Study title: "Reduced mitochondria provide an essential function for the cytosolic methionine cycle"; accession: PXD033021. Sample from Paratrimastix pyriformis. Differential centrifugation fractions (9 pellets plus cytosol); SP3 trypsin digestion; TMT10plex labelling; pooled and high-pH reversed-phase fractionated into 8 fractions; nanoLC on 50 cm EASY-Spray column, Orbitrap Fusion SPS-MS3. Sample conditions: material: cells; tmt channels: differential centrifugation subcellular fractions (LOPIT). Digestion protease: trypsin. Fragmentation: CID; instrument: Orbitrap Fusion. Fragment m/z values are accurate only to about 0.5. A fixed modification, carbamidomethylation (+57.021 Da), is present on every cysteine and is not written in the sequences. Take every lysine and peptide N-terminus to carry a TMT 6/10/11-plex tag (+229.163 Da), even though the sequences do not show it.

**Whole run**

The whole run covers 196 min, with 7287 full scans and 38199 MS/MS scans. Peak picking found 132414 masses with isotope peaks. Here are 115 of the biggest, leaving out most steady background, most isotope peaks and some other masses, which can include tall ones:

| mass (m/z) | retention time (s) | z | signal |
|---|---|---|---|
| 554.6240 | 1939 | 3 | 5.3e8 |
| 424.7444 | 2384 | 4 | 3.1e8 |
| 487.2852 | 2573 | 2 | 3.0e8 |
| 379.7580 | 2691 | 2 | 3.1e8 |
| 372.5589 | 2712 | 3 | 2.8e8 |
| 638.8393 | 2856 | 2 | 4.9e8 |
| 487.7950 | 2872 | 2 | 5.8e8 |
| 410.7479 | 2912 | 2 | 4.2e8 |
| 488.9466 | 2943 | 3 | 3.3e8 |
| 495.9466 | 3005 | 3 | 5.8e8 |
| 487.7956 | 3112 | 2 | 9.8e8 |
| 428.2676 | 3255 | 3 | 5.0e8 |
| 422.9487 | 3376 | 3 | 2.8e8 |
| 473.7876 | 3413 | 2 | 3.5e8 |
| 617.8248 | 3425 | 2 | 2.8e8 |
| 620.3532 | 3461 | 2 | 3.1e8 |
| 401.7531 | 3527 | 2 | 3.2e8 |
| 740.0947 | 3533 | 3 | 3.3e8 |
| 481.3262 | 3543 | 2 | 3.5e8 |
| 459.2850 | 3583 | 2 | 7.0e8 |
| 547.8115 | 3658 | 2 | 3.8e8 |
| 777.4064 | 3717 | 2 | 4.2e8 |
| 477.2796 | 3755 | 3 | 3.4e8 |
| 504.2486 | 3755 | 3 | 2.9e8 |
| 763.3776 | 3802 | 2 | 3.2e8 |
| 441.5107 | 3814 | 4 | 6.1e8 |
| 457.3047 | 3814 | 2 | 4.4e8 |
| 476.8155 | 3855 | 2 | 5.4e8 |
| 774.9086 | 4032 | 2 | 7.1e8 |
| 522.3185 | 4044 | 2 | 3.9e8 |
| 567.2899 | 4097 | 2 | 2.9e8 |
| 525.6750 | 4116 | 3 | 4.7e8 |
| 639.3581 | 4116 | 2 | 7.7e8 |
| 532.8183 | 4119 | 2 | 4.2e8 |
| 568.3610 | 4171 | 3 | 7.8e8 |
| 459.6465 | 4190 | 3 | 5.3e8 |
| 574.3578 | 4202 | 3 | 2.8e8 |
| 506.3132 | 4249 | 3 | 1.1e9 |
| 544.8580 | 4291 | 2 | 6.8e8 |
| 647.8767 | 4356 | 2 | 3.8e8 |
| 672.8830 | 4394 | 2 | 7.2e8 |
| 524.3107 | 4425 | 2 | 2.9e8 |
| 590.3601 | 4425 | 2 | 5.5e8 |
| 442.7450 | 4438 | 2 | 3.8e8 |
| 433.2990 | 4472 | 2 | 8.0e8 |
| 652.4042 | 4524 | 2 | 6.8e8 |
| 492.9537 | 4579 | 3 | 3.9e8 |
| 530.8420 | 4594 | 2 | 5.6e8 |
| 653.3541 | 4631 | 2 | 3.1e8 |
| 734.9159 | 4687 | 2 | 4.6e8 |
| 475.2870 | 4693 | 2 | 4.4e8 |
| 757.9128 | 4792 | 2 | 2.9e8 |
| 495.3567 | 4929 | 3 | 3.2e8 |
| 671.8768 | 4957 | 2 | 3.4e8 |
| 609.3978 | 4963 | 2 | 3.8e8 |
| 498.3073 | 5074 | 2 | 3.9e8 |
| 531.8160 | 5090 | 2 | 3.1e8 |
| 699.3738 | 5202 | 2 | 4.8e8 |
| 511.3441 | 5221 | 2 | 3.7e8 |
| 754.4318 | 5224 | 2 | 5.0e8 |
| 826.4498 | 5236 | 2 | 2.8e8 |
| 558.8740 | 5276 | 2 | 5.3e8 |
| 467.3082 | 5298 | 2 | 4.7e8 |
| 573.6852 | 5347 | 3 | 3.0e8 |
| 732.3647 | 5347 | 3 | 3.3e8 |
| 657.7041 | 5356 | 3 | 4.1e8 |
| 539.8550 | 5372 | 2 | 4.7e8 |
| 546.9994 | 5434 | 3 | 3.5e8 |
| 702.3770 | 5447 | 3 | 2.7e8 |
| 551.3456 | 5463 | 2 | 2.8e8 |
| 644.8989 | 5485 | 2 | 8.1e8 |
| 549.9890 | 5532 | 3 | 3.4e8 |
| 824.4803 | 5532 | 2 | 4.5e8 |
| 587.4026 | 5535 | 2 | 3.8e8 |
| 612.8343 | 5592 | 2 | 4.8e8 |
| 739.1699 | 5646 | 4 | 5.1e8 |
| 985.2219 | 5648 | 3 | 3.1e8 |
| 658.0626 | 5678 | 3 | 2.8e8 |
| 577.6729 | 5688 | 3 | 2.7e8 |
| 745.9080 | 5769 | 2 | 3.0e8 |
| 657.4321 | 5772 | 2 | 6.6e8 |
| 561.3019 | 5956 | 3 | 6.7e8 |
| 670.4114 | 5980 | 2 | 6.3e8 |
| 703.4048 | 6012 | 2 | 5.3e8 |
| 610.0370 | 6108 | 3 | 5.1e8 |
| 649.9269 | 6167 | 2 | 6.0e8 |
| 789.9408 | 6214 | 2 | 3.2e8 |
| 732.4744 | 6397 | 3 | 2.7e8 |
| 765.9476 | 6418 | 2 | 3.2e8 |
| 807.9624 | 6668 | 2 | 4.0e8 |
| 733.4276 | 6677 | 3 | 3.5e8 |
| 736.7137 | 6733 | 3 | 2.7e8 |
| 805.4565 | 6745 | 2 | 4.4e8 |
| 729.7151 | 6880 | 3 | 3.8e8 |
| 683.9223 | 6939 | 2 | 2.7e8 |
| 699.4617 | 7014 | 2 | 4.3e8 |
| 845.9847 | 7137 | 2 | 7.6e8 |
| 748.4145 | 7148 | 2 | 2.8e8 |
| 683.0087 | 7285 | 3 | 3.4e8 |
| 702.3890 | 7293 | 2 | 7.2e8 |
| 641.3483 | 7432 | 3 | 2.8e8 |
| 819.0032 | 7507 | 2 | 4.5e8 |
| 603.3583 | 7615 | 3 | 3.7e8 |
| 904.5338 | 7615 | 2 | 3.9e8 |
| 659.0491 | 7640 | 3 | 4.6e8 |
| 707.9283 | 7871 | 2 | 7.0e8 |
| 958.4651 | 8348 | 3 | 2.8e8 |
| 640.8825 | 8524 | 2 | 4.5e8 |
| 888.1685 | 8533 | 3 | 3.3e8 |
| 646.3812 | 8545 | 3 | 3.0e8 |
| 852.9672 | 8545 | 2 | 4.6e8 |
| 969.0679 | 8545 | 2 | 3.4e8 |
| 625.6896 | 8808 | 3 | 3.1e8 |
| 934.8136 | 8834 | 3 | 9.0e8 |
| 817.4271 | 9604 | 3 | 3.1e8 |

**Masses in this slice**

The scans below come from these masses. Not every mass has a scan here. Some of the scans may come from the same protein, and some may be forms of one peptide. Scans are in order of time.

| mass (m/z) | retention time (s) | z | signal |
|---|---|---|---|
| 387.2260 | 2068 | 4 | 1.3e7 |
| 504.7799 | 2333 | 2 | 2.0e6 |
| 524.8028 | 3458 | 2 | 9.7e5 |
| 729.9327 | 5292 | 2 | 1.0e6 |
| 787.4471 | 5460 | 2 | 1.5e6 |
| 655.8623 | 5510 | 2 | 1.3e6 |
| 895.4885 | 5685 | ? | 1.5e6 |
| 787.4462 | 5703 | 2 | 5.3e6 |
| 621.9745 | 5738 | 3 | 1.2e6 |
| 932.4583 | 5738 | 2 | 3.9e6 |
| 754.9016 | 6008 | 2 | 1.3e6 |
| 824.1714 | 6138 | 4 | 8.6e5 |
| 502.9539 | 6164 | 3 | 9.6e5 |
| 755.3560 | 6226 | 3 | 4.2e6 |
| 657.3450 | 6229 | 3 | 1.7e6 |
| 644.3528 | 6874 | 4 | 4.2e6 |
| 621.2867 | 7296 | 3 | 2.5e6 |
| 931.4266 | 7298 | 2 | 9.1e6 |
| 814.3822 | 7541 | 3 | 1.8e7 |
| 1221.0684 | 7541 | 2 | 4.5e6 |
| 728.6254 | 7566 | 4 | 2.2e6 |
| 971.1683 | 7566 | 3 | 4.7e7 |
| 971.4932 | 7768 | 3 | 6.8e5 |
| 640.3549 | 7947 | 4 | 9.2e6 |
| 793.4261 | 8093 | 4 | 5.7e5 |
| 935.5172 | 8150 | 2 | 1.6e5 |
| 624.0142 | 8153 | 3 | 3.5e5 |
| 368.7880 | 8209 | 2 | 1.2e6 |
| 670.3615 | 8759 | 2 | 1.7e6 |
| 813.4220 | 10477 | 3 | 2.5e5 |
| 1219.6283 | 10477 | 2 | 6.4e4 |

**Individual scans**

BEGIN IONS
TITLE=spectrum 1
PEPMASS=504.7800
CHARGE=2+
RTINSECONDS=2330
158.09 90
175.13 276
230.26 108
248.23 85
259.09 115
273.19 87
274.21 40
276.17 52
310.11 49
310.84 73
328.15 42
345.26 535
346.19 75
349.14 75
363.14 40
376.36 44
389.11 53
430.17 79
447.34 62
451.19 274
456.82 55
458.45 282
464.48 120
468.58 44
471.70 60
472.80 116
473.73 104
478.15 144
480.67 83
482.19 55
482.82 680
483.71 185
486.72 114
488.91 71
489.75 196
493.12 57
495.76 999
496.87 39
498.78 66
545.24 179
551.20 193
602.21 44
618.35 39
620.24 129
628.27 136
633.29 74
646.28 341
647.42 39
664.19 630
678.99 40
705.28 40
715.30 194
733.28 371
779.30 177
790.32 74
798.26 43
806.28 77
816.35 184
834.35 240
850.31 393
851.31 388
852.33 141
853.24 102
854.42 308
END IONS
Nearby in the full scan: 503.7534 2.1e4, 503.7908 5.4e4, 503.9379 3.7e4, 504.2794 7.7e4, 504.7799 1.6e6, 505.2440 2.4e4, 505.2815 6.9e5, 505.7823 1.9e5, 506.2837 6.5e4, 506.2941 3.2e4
Assigned peaks: 175.13 y1 +R; 363.14 y3 +ST; 551.20 y5 +ST; 664.19 y6 +I; 345.26 b1 +D; 458.45 b2 +I; 545.24 b3 +S; 646.28 b4 +T; 733.28 b5 +S; 834.35 b6 +T; 158.09 y1-NH3; 259.09 y2-NH3; 628.27 b4-H2O; 715.30 b5-H2O; 816.35 b6-H2O; 430.17 a2; 618.35 a4; 705.28 a5; 495.76 precursor-H2O²⁺; 647.42 b4+i
Rank 1: DISTSTR
How sure: confident

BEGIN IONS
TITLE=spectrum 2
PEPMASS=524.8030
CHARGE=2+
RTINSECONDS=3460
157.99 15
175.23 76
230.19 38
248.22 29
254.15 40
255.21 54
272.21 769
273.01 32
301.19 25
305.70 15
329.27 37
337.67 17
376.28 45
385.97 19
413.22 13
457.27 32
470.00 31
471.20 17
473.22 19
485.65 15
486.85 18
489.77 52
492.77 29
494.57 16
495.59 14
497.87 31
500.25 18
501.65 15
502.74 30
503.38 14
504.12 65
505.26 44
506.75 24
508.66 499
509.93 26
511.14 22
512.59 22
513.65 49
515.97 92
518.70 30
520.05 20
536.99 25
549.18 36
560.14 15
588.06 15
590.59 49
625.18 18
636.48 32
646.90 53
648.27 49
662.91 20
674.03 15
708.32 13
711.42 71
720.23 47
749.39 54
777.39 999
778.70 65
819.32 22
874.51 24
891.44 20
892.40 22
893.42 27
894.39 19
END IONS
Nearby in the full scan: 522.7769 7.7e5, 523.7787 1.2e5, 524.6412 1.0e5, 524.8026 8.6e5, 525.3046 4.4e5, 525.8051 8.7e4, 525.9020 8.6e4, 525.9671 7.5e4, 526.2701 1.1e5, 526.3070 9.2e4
Assigned peaks: 175.23 y1 +R; 272.21 y2 +P; 720.23 y6; 329.27 b1 +V; 549.18 b3 +GY; 648.27 b4 +V; 777.39 b5 +E; 874.51 b6 +P; 254.15 y2-H2O; 301.19 a1; 515.97 precursor-H2O²⁺
Rank 1: VGYVEPR
How sure: confident

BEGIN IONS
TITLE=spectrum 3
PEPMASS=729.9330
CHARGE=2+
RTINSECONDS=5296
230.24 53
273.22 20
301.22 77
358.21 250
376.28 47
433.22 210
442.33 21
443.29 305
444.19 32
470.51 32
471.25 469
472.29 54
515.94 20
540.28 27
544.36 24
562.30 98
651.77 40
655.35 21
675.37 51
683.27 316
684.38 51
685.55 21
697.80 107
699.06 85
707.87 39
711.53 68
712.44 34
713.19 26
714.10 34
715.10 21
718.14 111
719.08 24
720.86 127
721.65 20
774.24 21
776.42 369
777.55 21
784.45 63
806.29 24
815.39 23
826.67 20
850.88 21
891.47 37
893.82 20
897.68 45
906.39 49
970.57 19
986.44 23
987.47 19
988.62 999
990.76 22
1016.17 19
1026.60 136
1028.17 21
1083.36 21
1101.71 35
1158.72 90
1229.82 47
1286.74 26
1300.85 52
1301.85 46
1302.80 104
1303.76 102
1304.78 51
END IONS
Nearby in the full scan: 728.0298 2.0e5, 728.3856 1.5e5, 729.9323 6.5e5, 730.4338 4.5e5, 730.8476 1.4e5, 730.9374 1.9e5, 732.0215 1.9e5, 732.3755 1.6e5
Assigned peaks: 376.28 y1 +K; 433.22 y2 +G; 562.30 y3 +E; 675.37 y4 +L; 776.42 y5 +T; 891.47 y6 +D; 988.62 y7 +P; 1101.71 y8 +I; 1158.72 y9 +G; 301.22 b1 +A; 358.21 b2 +G; 471.25 b3 +I; 683.27 b5 +PD; 784.45 b6 +T; 1026.60 b8 +LE; 544.36 y3-H2O; 970.57 y7-H2O; 273.22 a1; 443.29 a3; 540.28 a4; 655.35 a5; 720.86 precursor-H2O²⁺; 472.29 b3+i; 684.38 b5+i; 777.55 y5+i
Rank 1: AGIPDTLEGK
How sure: confident

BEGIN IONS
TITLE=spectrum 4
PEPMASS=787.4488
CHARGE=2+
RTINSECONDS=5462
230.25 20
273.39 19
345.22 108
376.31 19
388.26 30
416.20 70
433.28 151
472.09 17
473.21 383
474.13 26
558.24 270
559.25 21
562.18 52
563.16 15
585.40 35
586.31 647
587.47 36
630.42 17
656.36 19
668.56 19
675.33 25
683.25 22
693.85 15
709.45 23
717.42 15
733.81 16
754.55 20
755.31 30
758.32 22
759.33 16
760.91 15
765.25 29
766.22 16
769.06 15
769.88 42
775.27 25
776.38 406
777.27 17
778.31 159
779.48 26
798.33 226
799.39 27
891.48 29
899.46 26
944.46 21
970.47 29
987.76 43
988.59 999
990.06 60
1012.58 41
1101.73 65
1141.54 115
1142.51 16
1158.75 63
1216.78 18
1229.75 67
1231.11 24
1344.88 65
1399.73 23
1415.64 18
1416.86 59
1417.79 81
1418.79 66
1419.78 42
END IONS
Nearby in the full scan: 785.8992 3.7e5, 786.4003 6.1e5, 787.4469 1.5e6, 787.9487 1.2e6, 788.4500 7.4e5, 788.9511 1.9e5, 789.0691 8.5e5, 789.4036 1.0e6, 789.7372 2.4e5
Against scan 3, this peptide measures about 115.03 Da heavier. Shared peaks include scan 3's y2, y3, y4, y5, y6, y7, y8 and y9. Moved by the same mass: that scan's b2 to 473.21 (b3 here), b3 to 586.31 (b4 here), b5 to 798.33 (b6 here), b6 to 899.46 (b7 here), b8 to 1141.54 (b9 here).
Assigned peaks: 376.31 y1 +K; 433.28 y2 +G; 562.18 y3 +E; 675.33 y4 +L; 776.38 y5 +T; 891.48 y6 +D; 988.59 y7 +P; 1101.73 y8 +I; 1158.75 y9 +G; 1229.75 y10 +A; 345.22 b1 +N[Deamidated]; 473.21 b3 +AG; 586.31 b4 +I; 683.25 b5 +P; 798.33 b6 +D; 899.46 b7 +T; 1012.58 b8 +L; 1141.54 b9 +E; 758.32 y5-H2O; 970.47 y7-H2O; 388.26 a2; 558.24 a4; 778.31 precursor-H2O²⁺; 474.13 b3+i; 563.16 y3+i; 587.47 b4+i; 777.27 y5+i; 799.39 b6+i; 1142.51 b9+i
Rank 1: N[Deamidated]AGIPDTLEGK
How sure: confident

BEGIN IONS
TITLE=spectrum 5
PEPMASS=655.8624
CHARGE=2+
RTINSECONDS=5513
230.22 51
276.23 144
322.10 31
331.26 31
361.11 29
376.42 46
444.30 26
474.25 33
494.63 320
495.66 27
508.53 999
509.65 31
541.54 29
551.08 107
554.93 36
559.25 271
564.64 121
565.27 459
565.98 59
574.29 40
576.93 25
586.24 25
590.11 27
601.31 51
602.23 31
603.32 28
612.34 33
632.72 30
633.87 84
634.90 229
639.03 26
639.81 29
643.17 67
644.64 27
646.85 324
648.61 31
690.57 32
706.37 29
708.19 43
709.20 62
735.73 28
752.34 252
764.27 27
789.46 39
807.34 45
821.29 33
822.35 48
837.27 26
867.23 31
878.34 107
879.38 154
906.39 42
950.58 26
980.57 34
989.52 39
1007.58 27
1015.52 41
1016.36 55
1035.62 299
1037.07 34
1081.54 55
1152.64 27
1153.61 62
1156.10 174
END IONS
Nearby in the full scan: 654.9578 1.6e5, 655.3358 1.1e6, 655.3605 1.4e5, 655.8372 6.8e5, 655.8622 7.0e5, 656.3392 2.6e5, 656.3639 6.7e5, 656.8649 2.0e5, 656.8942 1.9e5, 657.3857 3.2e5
Assigned peaks: none
Rank 1: none found

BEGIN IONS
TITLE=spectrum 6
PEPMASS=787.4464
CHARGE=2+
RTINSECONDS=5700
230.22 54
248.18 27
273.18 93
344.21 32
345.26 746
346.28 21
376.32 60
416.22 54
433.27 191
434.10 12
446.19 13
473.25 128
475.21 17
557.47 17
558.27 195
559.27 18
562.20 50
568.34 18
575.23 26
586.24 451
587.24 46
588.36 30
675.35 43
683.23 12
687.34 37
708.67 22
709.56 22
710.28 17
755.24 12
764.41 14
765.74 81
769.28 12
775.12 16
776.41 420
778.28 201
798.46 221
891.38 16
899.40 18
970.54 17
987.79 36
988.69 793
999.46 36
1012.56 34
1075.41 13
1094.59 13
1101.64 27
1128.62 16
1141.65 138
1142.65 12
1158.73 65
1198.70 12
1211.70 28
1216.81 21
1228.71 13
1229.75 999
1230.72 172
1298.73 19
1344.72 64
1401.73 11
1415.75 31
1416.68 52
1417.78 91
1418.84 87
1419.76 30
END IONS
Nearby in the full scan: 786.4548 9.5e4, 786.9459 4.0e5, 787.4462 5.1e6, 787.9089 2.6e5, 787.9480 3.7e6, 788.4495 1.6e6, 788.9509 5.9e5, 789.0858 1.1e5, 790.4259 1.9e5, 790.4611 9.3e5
Same precursor as scan 4, but 4 min later. Shared peaks include scan 4's y1, y2, y4, y5, y7, y8, y9 and y10.
Assigned peaks: 376.32 y1 +K; 433.27 y2 +G; 675.35 y4 +LE; 776.41 y5 +T; 988.69 y7 +PD; 1101.64 y8 +I; 1158.73 y9 +G; 1229.75 y10 +A; 345.26 b1 +N[Deamidated]; 416.22 b2 +A; 473.25 b3 +G; 586.24 b4 +I; 798.46 b6 +PD; 1012.56 b8 +TL; 1141.65 b9 +E; 1211.70 y10-H2O; 568.34 b4-H2O; 558.27 a4; 778.28 precursor-H2O²⁺; 434.10 y2+i; 587.24 b4+i; 1142.65 b9+i; 1230.72 y10+i
Rank 1: N[Deamidated]AGIPDTLEGK
How sure: confident

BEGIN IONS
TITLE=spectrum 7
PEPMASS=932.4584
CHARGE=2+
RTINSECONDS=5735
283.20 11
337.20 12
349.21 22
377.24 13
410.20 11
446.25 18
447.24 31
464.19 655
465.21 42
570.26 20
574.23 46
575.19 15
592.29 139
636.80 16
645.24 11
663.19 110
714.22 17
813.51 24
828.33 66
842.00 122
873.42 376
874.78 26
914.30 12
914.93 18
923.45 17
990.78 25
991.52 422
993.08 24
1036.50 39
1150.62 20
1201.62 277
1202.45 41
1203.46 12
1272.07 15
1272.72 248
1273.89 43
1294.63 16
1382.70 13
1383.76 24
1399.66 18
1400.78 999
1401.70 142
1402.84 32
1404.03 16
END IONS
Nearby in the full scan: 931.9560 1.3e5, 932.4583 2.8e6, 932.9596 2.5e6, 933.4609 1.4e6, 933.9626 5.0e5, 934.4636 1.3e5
Assigned peaks: 464.19 y4; 592.29 y5 +Q; 663.19 y6 +A; 873.42 y8 +PI; 1036.50 y9 +Y; 570.26 b4; 828.33 b7 +GSN; 991.52 b8 +Y; 1201.62 b10 +PI; 1272.72 b11 +A; 1400.78 b12 +Q; 349.21 y3-H2O; 447.24 y4-NH3; 574.23 y5-H2O; 645.24 y6-H2O; 1382.70 b12-H2O; 1383.76 b12-NH3; 465.21 y4+i; 1202.45 b10+i; 1273.89 b11+i; 1401.70 b12+i
Rank 1: GGPEGSNYPIAQPQGY
How sure: probable

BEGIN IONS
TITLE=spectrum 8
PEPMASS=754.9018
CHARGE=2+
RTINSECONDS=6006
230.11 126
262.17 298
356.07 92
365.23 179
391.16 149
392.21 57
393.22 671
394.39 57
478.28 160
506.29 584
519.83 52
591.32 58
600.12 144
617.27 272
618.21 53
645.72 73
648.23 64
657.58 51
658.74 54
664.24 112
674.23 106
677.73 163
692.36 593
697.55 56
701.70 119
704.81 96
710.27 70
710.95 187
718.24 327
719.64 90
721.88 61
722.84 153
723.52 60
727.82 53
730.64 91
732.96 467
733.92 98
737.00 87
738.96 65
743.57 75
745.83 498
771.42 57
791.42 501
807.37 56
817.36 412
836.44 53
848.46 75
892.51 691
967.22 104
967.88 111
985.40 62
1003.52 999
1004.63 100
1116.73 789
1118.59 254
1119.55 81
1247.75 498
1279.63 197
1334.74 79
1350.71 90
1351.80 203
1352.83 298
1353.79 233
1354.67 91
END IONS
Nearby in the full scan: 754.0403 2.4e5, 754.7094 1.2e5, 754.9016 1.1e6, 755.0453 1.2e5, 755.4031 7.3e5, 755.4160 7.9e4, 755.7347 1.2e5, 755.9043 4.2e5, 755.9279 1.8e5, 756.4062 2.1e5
Assigned peaks: 262.17 y2 +SR; 391.16 y3 +E; 617.27 y5 +PE; 718.24 y6 +T; 817.36 y7 +V; 1003.52 y8 +W; 1116.73 y9 +I; 393.22 b1 +Y; 506.29 b2 +I; 692.36 b3 +W; 791.42 b4 +V; 892.51 b5 +T; 1118.59 b7 +PE; 1247.75 b8 +E; 1334.74 b9 +S; 985.40 y8-H2O; 674.23 b3-H2O; 365.23 a1; 478.28 a2; 664.24 a3; 745.83 precursor-H2O²⁺; 394.39 b1+i; 618.21 y5+i; 1004.63 y8+i; 1119.55 b7+i
Rank 1: YIWVTPEESR
How sure: confident

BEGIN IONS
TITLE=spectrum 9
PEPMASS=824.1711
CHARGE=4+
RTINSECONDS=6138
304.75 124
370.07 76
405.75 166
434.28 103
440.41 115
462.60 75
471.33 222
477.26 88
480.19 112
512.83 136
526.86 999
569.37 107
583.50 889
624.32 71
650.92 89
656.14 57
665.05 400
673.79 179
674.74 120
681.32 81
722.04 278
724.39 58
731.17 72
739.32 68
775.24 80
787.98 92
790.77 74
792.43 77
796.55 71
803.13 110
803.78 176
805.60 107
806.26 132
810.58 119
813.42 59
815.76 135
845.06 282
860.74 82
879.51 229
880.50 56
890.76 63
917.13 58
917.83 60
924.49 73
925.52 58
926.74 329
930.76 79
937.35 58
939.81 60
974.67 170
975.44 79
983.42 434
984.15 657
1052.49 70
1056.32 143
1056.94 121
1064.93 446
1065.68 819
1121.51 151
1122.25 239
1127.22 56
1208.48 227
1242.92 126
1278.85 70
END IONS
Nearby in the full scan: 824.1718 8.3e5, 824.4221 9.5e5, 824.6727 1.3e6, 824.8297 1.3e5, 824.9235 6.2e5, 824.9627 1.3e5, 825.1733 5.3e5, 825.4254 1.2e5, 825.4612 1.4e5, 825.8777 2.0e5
Assigned peaks: 477.26 y2 +TK; 624.32 y3 +F; 681.32 y4 +G; 879.51 y6 +PT; 440.41 y6²⁺; 673.79 y10²⁺; 787.98 y12²⁺ +LD; 845.06 y13²⁺ +N; 926.74 y14²⁺ +Y; 983.42 y15²⁺ +N; 1064.93 y16²⁺ +Y; 1121.51 y17²⁺ +L; 1242.92 y20²⁺ +GGQ; 480.19 b2 +IH; 304.75 b3²⁺ +Q; 739.32 b4 +M; 810.58 b5 +A; 405.75 b5²⁺; 434.28 b6²⁺ +G; 924.49 b7 +G; 1052.49 b8 +Q; 526.86 b8²⁺; 583.50 b9²⁺ +L; 665.05 b10²⁺ +Y; 722.04 b11²⁺ +N; 860.74 b13²⁺ +YN; 917.13 b14²⁺ +L; 1208.48 b19²⁺; 792.43 b5-H2O; 803.78 b12²⁺ or y19-H2O³⁺; 974.67 b15²⁺ or y15-H2O²⁺; 880.50 y6+i
Rank 1: IHQMAGGQLYNYNLDLHGCPTGFTK
How sure: confident

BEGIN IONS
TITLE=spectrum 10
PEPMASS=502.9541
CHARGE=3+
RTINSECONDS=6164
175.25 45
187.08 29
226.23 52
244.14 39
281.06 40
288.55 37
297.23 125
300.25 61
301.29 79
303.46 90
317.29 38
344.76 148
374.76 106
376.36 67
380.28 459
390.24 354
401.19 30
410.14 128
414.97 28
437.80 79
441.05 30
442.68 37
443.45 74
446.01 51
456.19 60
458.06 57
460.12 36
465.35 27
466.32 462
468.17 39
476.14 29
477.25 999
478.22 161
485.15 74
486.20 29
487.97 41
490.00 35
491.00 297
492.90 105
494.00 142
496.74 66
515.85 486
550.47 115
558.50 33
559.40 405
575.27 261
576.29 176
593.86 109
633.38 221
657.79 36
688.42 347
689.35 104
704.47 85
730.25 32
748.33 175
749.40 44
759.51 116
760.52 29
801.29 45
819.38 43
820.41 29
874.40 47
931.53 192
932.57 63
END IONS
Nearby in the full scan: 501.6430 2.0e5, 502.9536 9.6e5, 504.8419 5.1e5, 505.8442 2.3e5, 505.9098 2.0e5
Assigned peaks: none
Rank 1: unknown

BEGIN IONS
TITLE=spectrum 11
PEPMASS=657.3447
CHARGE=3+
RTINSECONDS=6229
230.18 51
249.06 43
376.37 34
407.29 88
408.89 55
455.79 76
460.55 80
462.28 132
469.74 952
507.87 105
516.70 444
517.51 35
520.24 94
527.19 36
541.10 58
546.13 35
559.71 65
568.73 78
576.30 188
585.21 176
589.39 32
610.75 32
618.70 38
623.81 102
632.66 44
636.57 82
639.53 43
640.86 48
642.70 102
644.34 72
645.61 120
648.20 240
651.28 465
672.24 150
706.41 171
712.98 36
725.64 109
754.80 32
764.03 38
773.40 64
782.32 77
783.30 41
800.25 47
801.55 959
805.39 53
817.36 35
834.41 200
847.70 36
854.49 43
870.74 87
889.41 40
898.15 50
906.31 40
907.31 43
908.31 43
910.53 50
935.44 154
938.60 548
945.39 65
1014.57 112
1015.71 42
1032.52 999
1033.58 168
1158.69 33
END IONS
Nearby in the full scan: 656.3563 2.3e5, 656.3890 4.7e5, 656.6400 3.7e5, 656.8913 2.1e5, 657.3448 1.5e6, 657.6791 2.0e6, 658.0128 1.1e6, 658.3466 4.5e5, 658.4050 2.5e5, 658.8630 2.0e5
Assigned peaks: 407.29 y3 +MTR; 520.24 y4 +L; 706.41 y5 +W; 834.41 y6 +Q; 935.44 y7 +T; 1032.52 y8 +P; 516.70 y8²⁺; 585.21 y9²⁺ +H; 754.80 y12²⁺ +PLE; 805.39 y13²⁺ +T; 462.28 b2 +MT; 801.55 b5 +PLE; 938.60 b6 +H; 469.74 b6²⁺; 568.73 b8²⁺ +PT; 725.64 b10²⁺ +QW; 782.32 b11²⁺ +L; 817.36 y6-NH3; 1014.57 y8-H2O; 507.87 y8-H2O²⁺; 576.30 y9-H2O²⁺; 640.86 y10-H2O²⁺; 623.81 b9-H2O²⁺; 910.53 a6; 651.28 precursor-H2O³⁺; 1015.71 y8-H2O+i; 1033.58 y8+i
Rank 1: MTPLEHPTQWLMTR
How sure: confident

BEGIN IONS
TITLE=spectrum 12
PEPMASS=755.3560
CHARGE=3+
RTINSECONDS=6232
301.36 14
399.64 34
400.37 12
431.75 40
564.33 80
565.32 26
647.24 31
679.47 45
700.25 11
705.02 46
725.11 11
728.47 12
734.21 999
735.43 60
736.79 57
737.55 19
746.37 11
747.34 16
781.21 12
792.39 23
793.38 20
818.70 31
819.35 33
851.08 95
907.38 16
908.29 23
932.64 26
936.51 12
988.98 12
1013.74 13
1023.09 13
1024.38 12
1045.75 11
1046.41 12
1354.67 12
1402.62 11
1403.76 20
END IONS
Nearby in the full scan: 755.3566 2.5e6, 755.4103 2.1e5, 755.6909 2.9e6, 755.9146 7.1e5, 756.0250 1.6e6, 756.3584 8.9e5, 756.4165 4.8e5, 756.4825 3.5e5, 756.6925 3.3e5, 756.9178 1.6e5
Assigned peaks: 564.33 y4; 792.39 y6 +ID; 1402.62 y11; 747.34 b4; 431.75 b5²⁺ +D; 736.79 b10²⁺; 851.08 b12²⁺ +ID; 932.64 b13²⁺ +Y; 565.32 y4+i
Rank 1: VM[Oxidation]RDDYGCDDIDYLLR
How sure: confident

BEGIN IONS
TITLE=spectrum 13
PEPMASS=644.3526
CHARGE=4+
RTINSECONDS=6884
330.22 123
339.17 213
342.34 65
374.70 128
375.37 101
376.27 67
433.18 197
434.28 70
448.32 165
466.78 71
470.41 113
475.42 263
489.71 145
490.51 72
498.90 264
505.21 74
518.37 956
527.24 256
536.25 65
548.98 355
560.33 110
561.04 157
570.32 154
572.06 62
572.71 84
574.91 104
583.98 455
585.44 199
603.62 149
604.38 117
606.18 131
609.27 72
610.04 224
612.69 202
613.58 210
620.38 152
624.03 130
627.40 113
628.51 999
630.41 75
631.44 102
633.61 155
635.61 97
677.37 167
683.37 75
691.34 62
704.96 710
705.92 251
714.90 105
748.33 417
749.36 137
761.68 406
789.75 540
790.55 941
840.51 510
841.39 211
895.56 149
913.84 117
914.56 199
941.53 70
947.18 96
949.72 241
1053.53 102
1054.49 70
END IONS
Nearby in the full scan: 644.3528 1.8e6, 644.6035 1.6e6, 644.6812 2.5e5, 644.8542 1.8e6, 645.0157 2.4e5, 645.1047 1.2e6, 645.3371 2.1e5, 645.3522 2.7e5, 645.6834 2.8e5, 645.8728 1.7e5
Assigned peaks: 433.18 y2 +GK; 570.32 y3 +H; 683.37 y4 +L; 342.34 y4²⁺; 475.42 y6²⁺ +HE; 548.98 y7²⁺ +F; 704.96 y10²⁺ +LAQ; 470.41 y10³⁺; 761.68 y11²⁺ +L; 789.75 y12²⁺ +G; 840.51 y13²⁺ +T; 633.61 y15³⁺ +AF; 505.21 b3 +GAM[Oxidation]; 606.18 b4 +T; 677.37 b5 +A; 748.33 b6 +A; 895.56 b7 +F; 1053.53 b9 +TG; 583.98 b10²⁺ +L; 714.90 b18³⁺; 574.91 b10-H2O²⁺; 330.22 a2; 527.24 y12³⁺ or b9²⁺; 949.72 y15²⁺ or y6; 434.28 y2+i; 749.36 b6+i; 1054.49 b9+i
Rank 1: GAM[Oxidation]TAAFTGLLAQFHELHGK
How sure: confident

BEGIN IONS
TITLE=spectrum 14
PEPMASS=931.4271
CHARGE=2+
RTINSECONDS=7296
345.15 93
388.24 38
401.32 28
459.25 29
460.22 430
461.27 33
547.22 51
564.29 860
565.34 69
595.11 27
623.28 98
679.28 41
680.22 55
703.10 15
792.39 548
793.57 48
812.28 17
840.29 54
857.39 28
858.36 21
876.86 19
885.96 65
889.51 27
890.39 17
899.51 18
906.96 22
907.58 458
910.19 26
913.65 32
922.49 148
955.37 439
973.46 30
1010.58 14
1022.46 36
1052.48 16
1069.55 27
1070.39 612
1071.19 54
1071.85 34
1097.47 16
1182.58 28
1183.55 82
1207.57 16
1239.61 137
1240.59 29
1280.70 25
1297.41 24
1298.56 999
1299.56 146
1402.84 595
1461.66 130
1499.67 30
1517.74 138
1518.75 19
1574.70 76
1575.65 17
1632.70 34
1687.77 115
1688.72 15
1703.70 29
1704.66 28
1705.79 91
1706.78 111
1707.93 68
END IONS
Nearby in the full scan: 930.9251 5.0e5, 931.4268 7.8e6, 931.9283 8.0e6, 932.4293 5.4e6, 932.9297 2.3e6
Relative to scan 12, the neutral mass is about 402.21 Da lighter. The peaks in common include scan 12's y4, y6 and y11. Moved by the same mass: that scan's b4 to 345.15 (b1 here).
Assigned peaks: 401.32 y3 +LLR; 564.29 y4 +Y; 679.28 y5 +D; 792.39 y6 +I; 907.58 y7 +D; 1022.46 y8 +D; 1182.58 y9 +C; 1239.61 y10 +G; 1402.84 y11 +Y; 1517.74 y12 +D; 345.15 b1 +D; 460.22 b2 +D; 623.28 b3 +Y; 680.22 b4 +G; 840.29 b5 +C; 955.37 b6 +D; 1070.39 b7 +D; 1183.55 b8 +I; 1298.56 b9 +D; 1461.66 b10 +Y; 1574.70 b11 +L; 1687.77 b12 +L; 889.51 y7-H2O; 1499.67 y12-H2O; 1052.48 b7-H2O; 922.49 precursor-H2O²⁺; 461.27 b2+i; 565.34 y4+i; 793.57 y6+i; 890.39 y7-H2O+i; 1071.19 b7+i; 1240.59 y10+i; 1299.56 b9+i; 1518.75 y12+i; 1575.65 b11+i; 1688.72 b12+i
Rank 1: DDYGCDDIDYLLR
How sure: confident

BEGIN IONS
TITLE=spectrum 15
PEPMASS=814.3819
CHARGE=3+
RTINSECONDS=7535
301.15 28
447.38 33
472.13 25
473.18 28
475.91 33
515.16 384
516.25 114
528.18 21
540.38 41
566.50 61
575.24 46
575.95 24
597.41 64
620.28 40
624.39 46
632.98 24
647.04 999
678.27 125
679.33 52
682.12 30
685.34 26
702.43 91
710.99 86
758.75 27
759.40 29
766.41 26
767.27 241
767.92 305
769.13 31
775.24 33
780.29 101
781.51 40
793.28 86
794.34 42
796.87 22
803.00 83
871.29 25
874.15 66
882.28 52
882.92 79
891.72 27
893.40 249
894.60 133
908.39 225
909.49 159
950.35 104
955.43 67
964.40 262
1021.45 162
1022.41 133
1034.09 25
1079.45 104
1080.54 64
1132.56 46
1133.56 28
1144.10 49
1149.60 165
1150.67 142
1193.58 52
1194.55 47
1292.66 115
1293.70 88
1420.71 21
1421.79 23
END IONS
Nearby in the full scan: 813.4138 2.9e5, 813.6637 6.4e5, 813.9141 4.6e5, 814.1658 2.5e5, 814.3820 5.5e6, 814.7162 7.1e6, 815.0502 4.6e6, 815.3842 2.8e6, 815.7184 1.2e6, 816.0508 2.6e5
Assigned peaks: 515.16 y4; 678.27 y5 +Y; 793.28 y6 +D; 908.39 y7 +D; 1021.45 y8 +L; 1149.60 y9 +Q; 575.24 y9²⁺; 473.18 b2 +EN; 620.28 b3 +F; 780.29 b4 +C; 893.40 b5 +I; 950.35 b6 +G; 1079.45 b7 +E; 1193.58 b8 +N; 1292.66 b9 +V; 647.04 b9²⁺; 1420.71 b10 +Q; 710.99 b10²⁺; 767.27 b11²⁺ +L; 882.28 b13²⁺ +DD; 964.40 b14²⁺ +Y; 775.24 y6-H2O; 516.25 y4+i; 679.33 y5+i; 794.34 y6+i; 894.60 b5+i; 909.49 y7+i; 1022.41 y8+i; 1080.54 b7+i; 1150.67 y9+i; 1194.55 b8+i; 1293.70 b9+i; 1421.79 b10+i
Rank 1: ENFCIGENVQLDDYPYVH
How sure: confident

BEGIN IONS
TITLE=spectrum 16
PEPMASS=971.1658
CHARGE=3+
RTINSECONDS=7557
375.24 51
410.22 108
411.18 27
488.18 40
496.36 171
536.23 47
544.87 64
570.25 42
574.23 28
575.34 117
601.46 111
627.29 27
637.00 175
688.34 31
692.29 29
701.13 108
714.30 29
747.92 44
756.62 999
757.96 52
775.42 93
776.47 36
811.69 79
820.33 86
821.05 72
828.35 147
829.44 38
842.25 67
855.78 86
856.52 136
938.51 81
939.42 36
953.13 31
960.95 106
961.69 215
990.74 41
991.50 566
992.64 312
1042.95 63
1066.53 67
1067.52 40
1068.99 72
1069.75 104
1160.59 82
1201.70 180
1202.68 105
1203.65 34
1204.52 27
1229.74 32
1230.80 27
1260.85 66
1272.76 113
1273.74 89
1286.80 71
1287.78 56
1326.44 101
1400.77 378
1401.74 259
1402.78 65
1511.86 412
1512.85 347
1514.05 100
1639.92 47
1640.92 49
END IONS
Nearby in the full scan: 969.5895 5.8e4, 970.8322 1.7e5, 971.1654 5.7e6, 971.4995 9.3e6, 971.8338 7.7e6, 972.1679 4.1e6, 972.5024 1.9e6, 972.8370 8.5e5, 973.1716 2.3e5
Compared with scan 7, the neutral mass is about 1047.57 Da heavier. The peaks in common include that scan's b4, b7, b8, b10, b11 and b12. Moved by the same mass: scan 7's y4 to 1511.86 (y13 here), y5 to 1639.92 (y14 here).
Assigned peaks: 375.24 y3 +LSR; 488.18 y4 +L; 575.34 y5 +S; 688.34 y6 +L; 775.42 y7 +S; 938.51 y8 +Y; 1066.53 y9 +Q; 1229.74 y10 +Y; 1286.80 y11 +G; 1511.86 y13 +PQ; 756.62 y13²⁺; 1639.92 y14 +Q; 820.33 y14²⁺; 855.78 y15²⁺ +A; 960.95 y17²⁺ +PI; 570.25 b4; 627.29 b5 +G; 714.30 b6 +S; 828.35 b7 +N; 991.50 b8 +Y; 496.36 b8²⁺; 1201.70 b10 +PI; 601.46 b10²⁺; 1272.76 b11 +A; 637.00 b11²⁺; 1400.77 b12 +Q; 701.13 b12²⁺; 842.25 b15²⁺ +PQG; 1068.99 b18²⁺ +YQY; 776.47 y7+i; 829.44 b7+i; 939.42 y8+i; 992.64 b8+i; 1067.52 y9+i; 1202.68 b10+i; 1230.80 y10+i; 1273.74 b11+i; 1287.78 y11+i; 1401.74 b12+i; 1512.85 y13+i; 1640.92 y14+i
Rank 1: GGPEGSNYPIAQPQGYQYSLSLLSR
How sure: confident

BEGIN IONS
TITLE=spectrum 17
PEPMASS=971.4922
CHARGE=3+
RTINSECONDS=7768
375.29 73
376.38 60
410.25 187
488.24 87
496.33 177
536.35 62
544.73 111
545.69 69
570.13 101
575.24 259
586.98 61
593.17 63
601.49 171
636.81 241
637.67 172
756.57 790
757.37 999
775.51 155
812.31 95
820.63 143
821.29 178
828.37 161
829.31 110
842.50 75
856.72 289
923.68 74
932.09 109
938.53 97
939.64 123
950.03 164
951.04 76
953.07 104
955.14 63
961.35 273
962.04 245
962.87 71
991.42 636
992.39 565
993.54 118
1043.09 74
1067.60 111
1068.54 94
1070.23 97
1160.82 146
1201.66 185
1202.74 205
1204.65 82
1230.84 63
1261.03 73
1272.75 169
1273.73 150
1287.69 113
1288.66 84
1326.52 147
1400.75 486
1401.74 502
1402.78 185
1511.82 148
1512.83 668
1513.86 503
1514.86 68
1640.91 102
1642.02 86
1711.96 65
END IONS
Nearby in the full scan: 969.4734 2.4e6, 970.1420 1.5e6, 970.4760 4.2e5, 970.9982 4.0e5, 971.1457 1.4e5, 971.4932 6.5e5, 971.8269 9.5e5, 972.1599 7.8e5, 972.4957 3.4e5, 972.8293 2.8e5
Against scan 16, the neutral mass is about 0.98 Da heavier. The peaks in common include scan 16's b11, b12, y3, y4, y5, y7, y8 and y17²⁺.
Assigned peaks: 375.29 y3 +LSR; 488.24 y4 +L; 575.24 y5 +S; 775.51 y7 +SL; 938.53 y8 +Y; 1067.60 y9 +Q[Deamidated]; 1230.84 y10 +Y; 1287.69 y11 +G; 1512.83 y13 +PQ; 757.37 y13²⁺; 1640.91 y14 +Q; 821.29 y14²⁺; 1711.96 y15 +A; 856.72 y15²⁺; 961.35 y17²⁺ +PI; 1043.09 y18²⁺ +Y; 828.37 b7; 991.42 b8 +Y; 496.33 b8²⁺; 1201.66 b10 +PI; 601.49 b10²⁺; 1272.75 b11 +A; 1400.75 b12 +Q; 923.68 b16²⁺; 1326.52 b23²⁺; 1160.82 b20-H2O²⁺; 829.31 b7+i; 1068.54 y9+i; 1273.73 b11+i; 1288.66 y11+i; 1401.74 b12+i; 1513.86 y13+i; 1642.02 y14+i
Rank 1: GGPEGSNYPIAQPQGYQ[Deamidated]YSLSLLSR
How sure: probable

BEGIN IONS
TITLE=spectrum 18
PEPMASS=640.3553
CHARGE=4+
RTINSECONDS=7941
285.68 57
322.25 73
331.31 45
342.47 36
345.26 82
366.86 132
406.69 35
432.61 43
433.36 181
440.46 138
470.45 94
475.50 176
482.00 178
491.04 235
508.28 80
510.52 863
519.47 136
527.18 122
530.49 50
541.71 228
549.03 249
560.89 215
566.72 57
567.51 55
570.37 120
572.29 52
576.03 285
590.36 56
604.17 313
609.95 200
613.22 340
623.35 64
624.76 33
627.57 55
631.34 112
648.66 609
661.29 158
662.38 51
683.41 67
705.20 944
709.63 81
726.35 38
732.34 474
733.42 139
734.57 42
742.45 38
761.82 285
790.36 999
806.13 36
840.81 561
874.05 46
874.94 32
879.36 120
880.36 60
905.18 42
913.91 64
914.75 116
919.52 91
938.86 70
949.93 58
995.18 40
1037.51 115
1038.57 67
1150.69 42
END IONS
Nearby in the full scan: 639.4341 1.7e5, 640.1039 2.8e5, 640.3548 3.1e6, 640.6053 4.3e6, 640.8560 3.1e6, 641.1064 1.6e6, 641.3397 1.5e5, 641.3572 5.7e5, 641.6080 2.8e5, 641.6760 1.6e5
Relative to scan 13, the neutral mass is about 15.99 Da lighter. The peaks in common include scan 13's y3, y4, y6²⁺, y7²⁺, y10²⁺, y10³⁺, y11²⁺ and y13²⁺. Moved by the same mass: that scan's b4 to 590.36, b5 to 661.29, b6 to 732.34, b7 to 879.36, b9 to 1037.51.
Assigned peaks: 433.36 y2 +GK; 570.37 y3 +H; 285.68 y3²⁺; 683.41 y4 +L; 406.69 y5²⁺ +E; 475.50 y6²⁺ +H; 549.03 y7²⁺ +F; 613.22 y8²⁺ +Q; 648.66 y9²⁺ +A; 705.20 y10²⁺ +L; 470.45 y10³⁺; 761.82 y11²⁺ +L; 508.28 y11³⁺; 790.36 y12²⁺ +G; 527.18 y12³⁺; 840.81 y13²⁺ +T; 560.89 y13³⁺; 913.91 y14²⁺ +F; 609.95 y14³⁺; 590.36 b4; 661.29 b5 +A; 732.34 b6 +A; 366.86 b6²⁺; 879.36 b7 +F; 1037.51 b9 +TG; 519.47 b9²⁺; 1150.69 b10 +L; 576.03 b10²⁺; 874.05 b15²⁺; 995.18 b17²⁺ +EL; 709.63 b18³⁺ +H; 572.29 b4-H2O; 566.72 b10-H2O²⁺; 623.35 b11-H2O²⁺; 662.38 b5+i; 733.42 b6+i; 880.36 b7+i; 1038.57 b9+i
Rank 1: GAMTAAFTGLLAQFHELHGK
How sure: confident

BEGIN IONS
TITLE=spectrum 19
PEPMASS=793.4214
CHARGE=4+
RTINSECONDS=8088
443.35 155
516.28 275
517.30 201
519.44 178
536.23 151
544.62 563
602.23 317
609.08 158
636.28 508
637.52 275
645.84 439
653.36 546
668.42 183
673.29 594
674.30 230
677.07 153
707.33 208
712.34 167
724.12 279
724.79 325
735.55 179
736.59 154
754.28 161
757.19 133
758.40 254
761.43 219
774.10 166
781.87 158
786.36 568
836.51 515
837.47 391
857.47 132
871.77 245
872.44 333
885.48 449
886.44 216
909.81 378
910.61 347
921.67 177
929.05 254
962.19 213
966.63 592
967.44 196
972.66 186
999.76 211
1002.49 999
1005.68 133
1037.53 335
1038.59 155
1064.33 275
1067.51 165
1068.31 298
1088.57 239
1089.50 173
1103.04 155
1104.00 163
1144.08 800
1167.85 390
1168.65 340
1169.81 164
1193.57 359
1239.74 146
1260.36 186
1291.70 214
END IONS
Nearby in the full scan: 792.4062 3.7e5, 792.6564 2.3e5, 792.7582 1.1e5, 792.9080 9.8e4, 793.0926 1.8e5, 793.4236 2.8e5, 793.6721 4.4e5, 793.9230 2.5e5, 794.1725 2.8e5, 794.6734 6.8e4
Assigned peaks: 516.28 y4; 653.36 y5 +H; 1037.53 y9; 519.44 y9²⁺; 1239.74 y11 +AM; 677.07 y12²⁺ +L; 609.08 y14³⁺ +KD; 1193.57 y19²⁺; 602.23 b4; 673.29 b5 +A; 786.36 b6 +I; 885.48 b7 +V; 909.81 b13²⁺; 1002.49 b15²⁺ +LA; 1067.51 b16²⁺ +M; 1103.04 b17²⁺ +A; 1167.85 b18²⁺ +E; 999.76 b24³⁺; 707.33 y6-NH3; 857.47 a7 or y21³⁺; 966.63 y8 or b14²⁺; 674.30 b5+i; 886.44 b7+i; 1038.59 y9+i
Rank 1: GTVDAIVCGEDKDLAMAELAHEVLR
How sure: confident

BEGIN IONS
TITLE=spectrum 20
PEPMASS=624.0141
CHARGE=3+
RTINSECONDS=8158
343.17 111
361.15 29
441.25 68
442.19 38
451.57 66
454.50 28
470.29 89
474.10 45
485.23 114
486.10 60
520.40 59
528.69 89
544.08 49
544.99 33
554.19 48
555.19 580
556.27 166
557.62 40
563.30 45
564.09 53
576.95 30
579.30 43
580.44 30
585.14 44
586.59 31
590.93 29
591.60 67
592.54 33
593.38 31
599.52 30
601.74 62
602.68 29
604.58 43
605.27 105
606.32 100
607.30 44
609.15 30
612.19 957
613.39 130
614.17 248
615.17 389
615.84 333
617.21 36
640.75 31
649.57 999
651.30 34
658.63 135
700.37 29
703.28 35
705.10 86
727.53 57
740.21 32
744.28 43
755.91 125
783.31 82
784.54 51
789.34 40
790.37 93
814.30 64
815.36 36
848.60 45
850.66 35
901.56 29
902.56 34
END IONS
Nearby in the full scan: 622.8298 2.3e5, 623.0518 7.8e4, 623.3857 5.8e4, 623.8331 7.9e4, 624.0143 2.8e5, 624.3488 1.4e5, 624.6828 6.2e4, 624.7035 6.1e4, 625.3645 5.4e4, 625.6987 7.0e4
Assigned peaks: 555.19 y5; 814.30 y8 +STA; 783.31 b5; 485.23 b6²⁺ +W; 528.69 b7²⁺ +S; 658.63 b10²⁺ +STA; 649.57 b10-H2O²⁺; 343.17 y3 or b1; 556.27 y5+i; 815.36 y8+i
Rank 1: LLEVVWSSTAPDPAR
How sure: confident

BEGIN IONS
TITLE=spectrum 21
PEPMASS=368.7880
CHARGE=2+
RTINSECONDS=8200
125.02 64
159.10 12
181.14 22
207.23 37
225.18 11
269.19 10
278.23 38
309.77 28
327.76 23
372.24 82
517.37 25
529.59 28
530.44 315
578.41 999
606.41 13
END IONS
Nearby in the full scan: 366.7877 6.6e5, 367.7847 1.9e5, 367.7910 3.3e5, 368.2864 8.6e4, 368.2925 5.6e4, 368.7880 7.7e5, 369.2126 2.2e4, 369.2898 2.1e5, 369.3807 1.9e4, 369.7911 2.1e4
Assigned peaks: none
Rank 1: no reliable match

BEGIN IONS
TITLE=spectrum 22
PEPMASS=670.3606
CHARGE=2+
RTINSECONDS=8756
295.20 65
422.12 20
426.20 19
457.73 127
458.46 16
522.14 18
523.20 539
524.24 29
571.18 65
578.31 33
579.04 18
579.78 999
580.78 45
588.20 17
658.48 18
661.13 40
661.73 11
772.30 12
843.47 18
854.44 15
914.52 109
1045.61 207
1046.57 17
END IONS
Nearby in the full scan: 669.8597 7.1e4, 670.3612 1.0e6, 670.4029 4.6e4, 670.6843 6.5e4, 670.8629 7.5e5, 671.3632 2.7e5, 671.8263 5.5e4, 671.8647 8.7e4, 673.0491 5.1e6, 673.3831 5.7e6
Assigned peaks: 295.20 y2 +LY; 426.20 y3 +M; 843.47 b6; 914.52 b7 +A; 1045.61 b8 +M; 1046.57 b8+i
Rank 1: DILSNAAMLY
How sure: confident

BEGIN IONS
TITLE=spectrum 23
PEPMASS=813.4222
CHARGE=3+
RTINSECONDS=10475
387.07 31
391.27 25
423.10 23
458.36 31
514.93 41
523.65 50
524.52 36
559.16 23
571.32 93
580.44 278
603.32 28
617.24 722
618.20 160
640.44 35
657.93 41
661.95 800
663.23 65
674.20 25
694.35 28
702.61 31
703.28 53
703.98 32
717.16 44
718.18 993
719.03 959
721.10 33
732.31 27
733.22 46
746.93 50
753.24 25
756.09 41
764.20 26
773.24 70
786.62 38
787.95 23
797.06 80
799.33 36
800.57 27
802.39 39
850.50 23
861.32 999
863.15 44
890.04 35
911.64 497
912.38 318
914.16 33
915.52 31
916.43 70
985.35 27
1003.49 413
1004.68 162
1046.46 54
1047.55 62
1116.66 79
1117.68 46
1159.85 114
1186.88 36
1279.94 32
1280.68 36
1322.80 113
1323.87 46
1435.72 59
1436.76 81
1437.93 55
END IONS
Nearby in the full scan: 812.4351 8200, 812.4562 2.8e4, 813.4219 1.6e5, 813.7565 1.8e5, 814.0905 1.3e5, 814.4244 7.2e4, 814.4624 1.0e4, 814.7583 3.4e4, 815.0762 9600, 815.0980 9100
Compared with scan 8, this peptide measures about 929.46 Da heavier. Recurring here: that scan's y3, y5, y6, y8 and y9. Shifted by that mass: scan 8's b1 to 1322.80 (b10 here), b2 to 1435.72 (b11 here).
Assigned peaks: 391.27 y3 +ESR; 617.24 y5 +PE; 718.18 y6 +T; 1003.49 y8 +WV; 1116.66 y9 +I; 1047.55 y18²⁺; 571.32 b3 +DIL; 773.24 b5 +SN[Deamidated]; 915.52 b7 +AA; 1046.46 b8 +M; 1159.85 b9 +L; 580.44 b9²⁺; 1322.80 b10 +Y; 661.95 b10²⁺; 1435.72 b11 +I; 861.32 b13²⁺ +WV; 911.64 b14²⁺ +T; 799.33 y7-H2O; 985.35 y8-H2O; 618.20 y5+i; 1004.68 y8+i; 1117.68 y9+i; 1323.87 b10+i
Rank 1: DILSN[Deamidated]AAMLYIWVTPEESR
How sure: probable

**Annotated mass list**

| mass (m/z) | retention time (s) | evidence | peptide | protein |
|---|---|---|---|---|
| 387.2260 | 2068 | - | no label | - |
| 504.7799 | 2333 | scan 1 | DISTSTR | Uncharacterized protein (A0ABQ8UYQ8) |
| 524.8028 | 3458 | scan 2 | VGYVEPR | Ribosome-binding protein 1 (A0ABQ8UE16) |
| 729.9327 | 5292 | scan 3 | AGIPDTLEGK | Uncharacterized protein (A0ABQ8UF94) |
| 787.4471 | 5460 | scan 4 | N[Deamidated]AGIPDTLEGK | Uncharacterized protein (A0ABQ8UF94) |
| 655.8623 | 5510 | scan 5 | no label | - |
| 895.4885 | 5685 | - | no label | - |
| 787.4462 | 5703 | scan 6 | N[Deamidated]AGIPDTLEGK | Uncharacterized protein (A0ABQ8UF94) |
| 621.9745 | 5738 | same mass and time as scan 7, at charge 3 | GGPEGSNYPIAQPQGY | Uncharacterized protein (A0ABQ8UF94) |
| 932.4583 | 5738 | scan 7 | GGPEGSNYPIAQPQGY | Uncharacterized protein (A0ABQ8UF94) |
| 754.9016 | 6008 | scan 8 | YIWVTPEESR | Uncharacterized protein (A0ABQ8UF94) |
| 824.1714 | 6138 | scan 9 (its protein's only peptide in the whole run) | IHQMAGGQLYNYNLDLHGCPTGFTK | O-acetyl-ADP-ribose deacetylase MACROD2 (A0ABQ8UTI7) (rests on one peptide) |
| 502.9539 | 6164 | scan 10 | no label | - |
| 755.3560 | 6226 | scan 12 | VM[Oxidation]RDDYGCDDIDYLLR | Uncharacterized protein (A0ABQ8UF94) |
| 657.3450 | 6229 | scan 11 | MTPLEHPTQWLMTR | Uncharacterized protein (A0ABQ8UF94) |
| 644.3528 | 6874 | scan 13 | GAM[Oxidation]TAAFTGLLAQFHELHGK | Uncharacterized protein (A0ABQ8UF94) |
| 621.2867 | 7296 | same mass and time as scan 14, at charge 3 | DDYGCDDIDYLLR | Uncharacterized protein (A0ABQ8UF94) |
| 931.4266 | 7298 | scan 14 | DDYGCDDIDYLLR | Uncharacterized protein (A0ABQ8UF94) |
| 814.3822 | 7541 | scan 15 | ENFCIGENVQLDDYPYVH | Uncharacterized protein (A0ABQ8UF94) |
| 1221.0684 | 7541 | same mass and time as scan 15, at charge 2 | ENFCIGENVQLDDYPYVH | Uncharacterized protein (A0ABQ8UF94) |
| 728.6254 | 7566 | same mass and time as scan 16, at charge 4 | GGPEGSNYPIAQPQGYQYSLSLLSR | Uncharacterized protein (A0ABQ8UF94) |
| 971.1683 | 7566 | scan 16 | GGPEGSNYPIAQPQGYQYSLSLLSR | Uncharacterized protein (A0ABQ8UF94) |
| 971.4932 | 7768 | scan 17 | GGPEGSNYPIAQPQGYQ[Deamidated]YSLSLLSR | Uncharacterized protein (A0ABQ8UF94) |
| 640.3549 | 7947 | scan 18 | GAMTAAFTGLLAQFHELHGK | Uncharacterized protein (A0ABQ8UF94) |
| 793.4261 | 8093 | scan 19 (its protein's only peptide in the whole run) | GTVDAIVCGEDKDLAMAELAHEVLR | Methyltransferase type 11 domain-containing protein (A0ABQ8U879) (rests on one peptide) |
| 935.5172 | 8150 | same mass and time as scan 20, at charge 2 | LLEVVWSSTAPDPAR | Ribosome-binding protein 1 (A0ABQ8UE16) |
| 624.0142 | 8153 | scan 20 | LLEVVWSSTAPDPAR | Ribosome-binding protein 1 (A0ABQ8UE16) |
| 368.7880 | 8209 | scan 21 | no label | - |
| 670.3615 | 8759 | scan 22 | DILSNAAMLY | Uncharacterized protein (A0ABQ8UF94) |
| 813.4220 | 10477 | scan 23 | DILSN[Deamidated]AAMLYIWVTPEESR | Uncharacterized protein (A0ABQ8UF94) |
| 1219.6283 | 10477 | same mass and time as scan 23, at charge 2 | DILSN[Deamidated]AAMLYIWVTPEESR | Uncharacterized protein (A0ABQ8UF94) |

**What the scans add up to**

- Scans 2 and 20: 2 peptides of Ribosome-binding protein 1 (PAPYR_9433, A0ABQ8UE16). These scans cover residues 982-988 and 1081-1095 of its 2342 residues.
- Scans 3, 4, 6, 7, 8, 11, 12, 13, 14, 15, 16, 17, 18, 22 and 23: 12 peptides of Uncharacterized protein (PAPYR_6440, A0ABQ8UF94). These scans cover residues 37-54, 105-118, 159-169, 178-221, 245-260 and 312-331 of its 332 residues.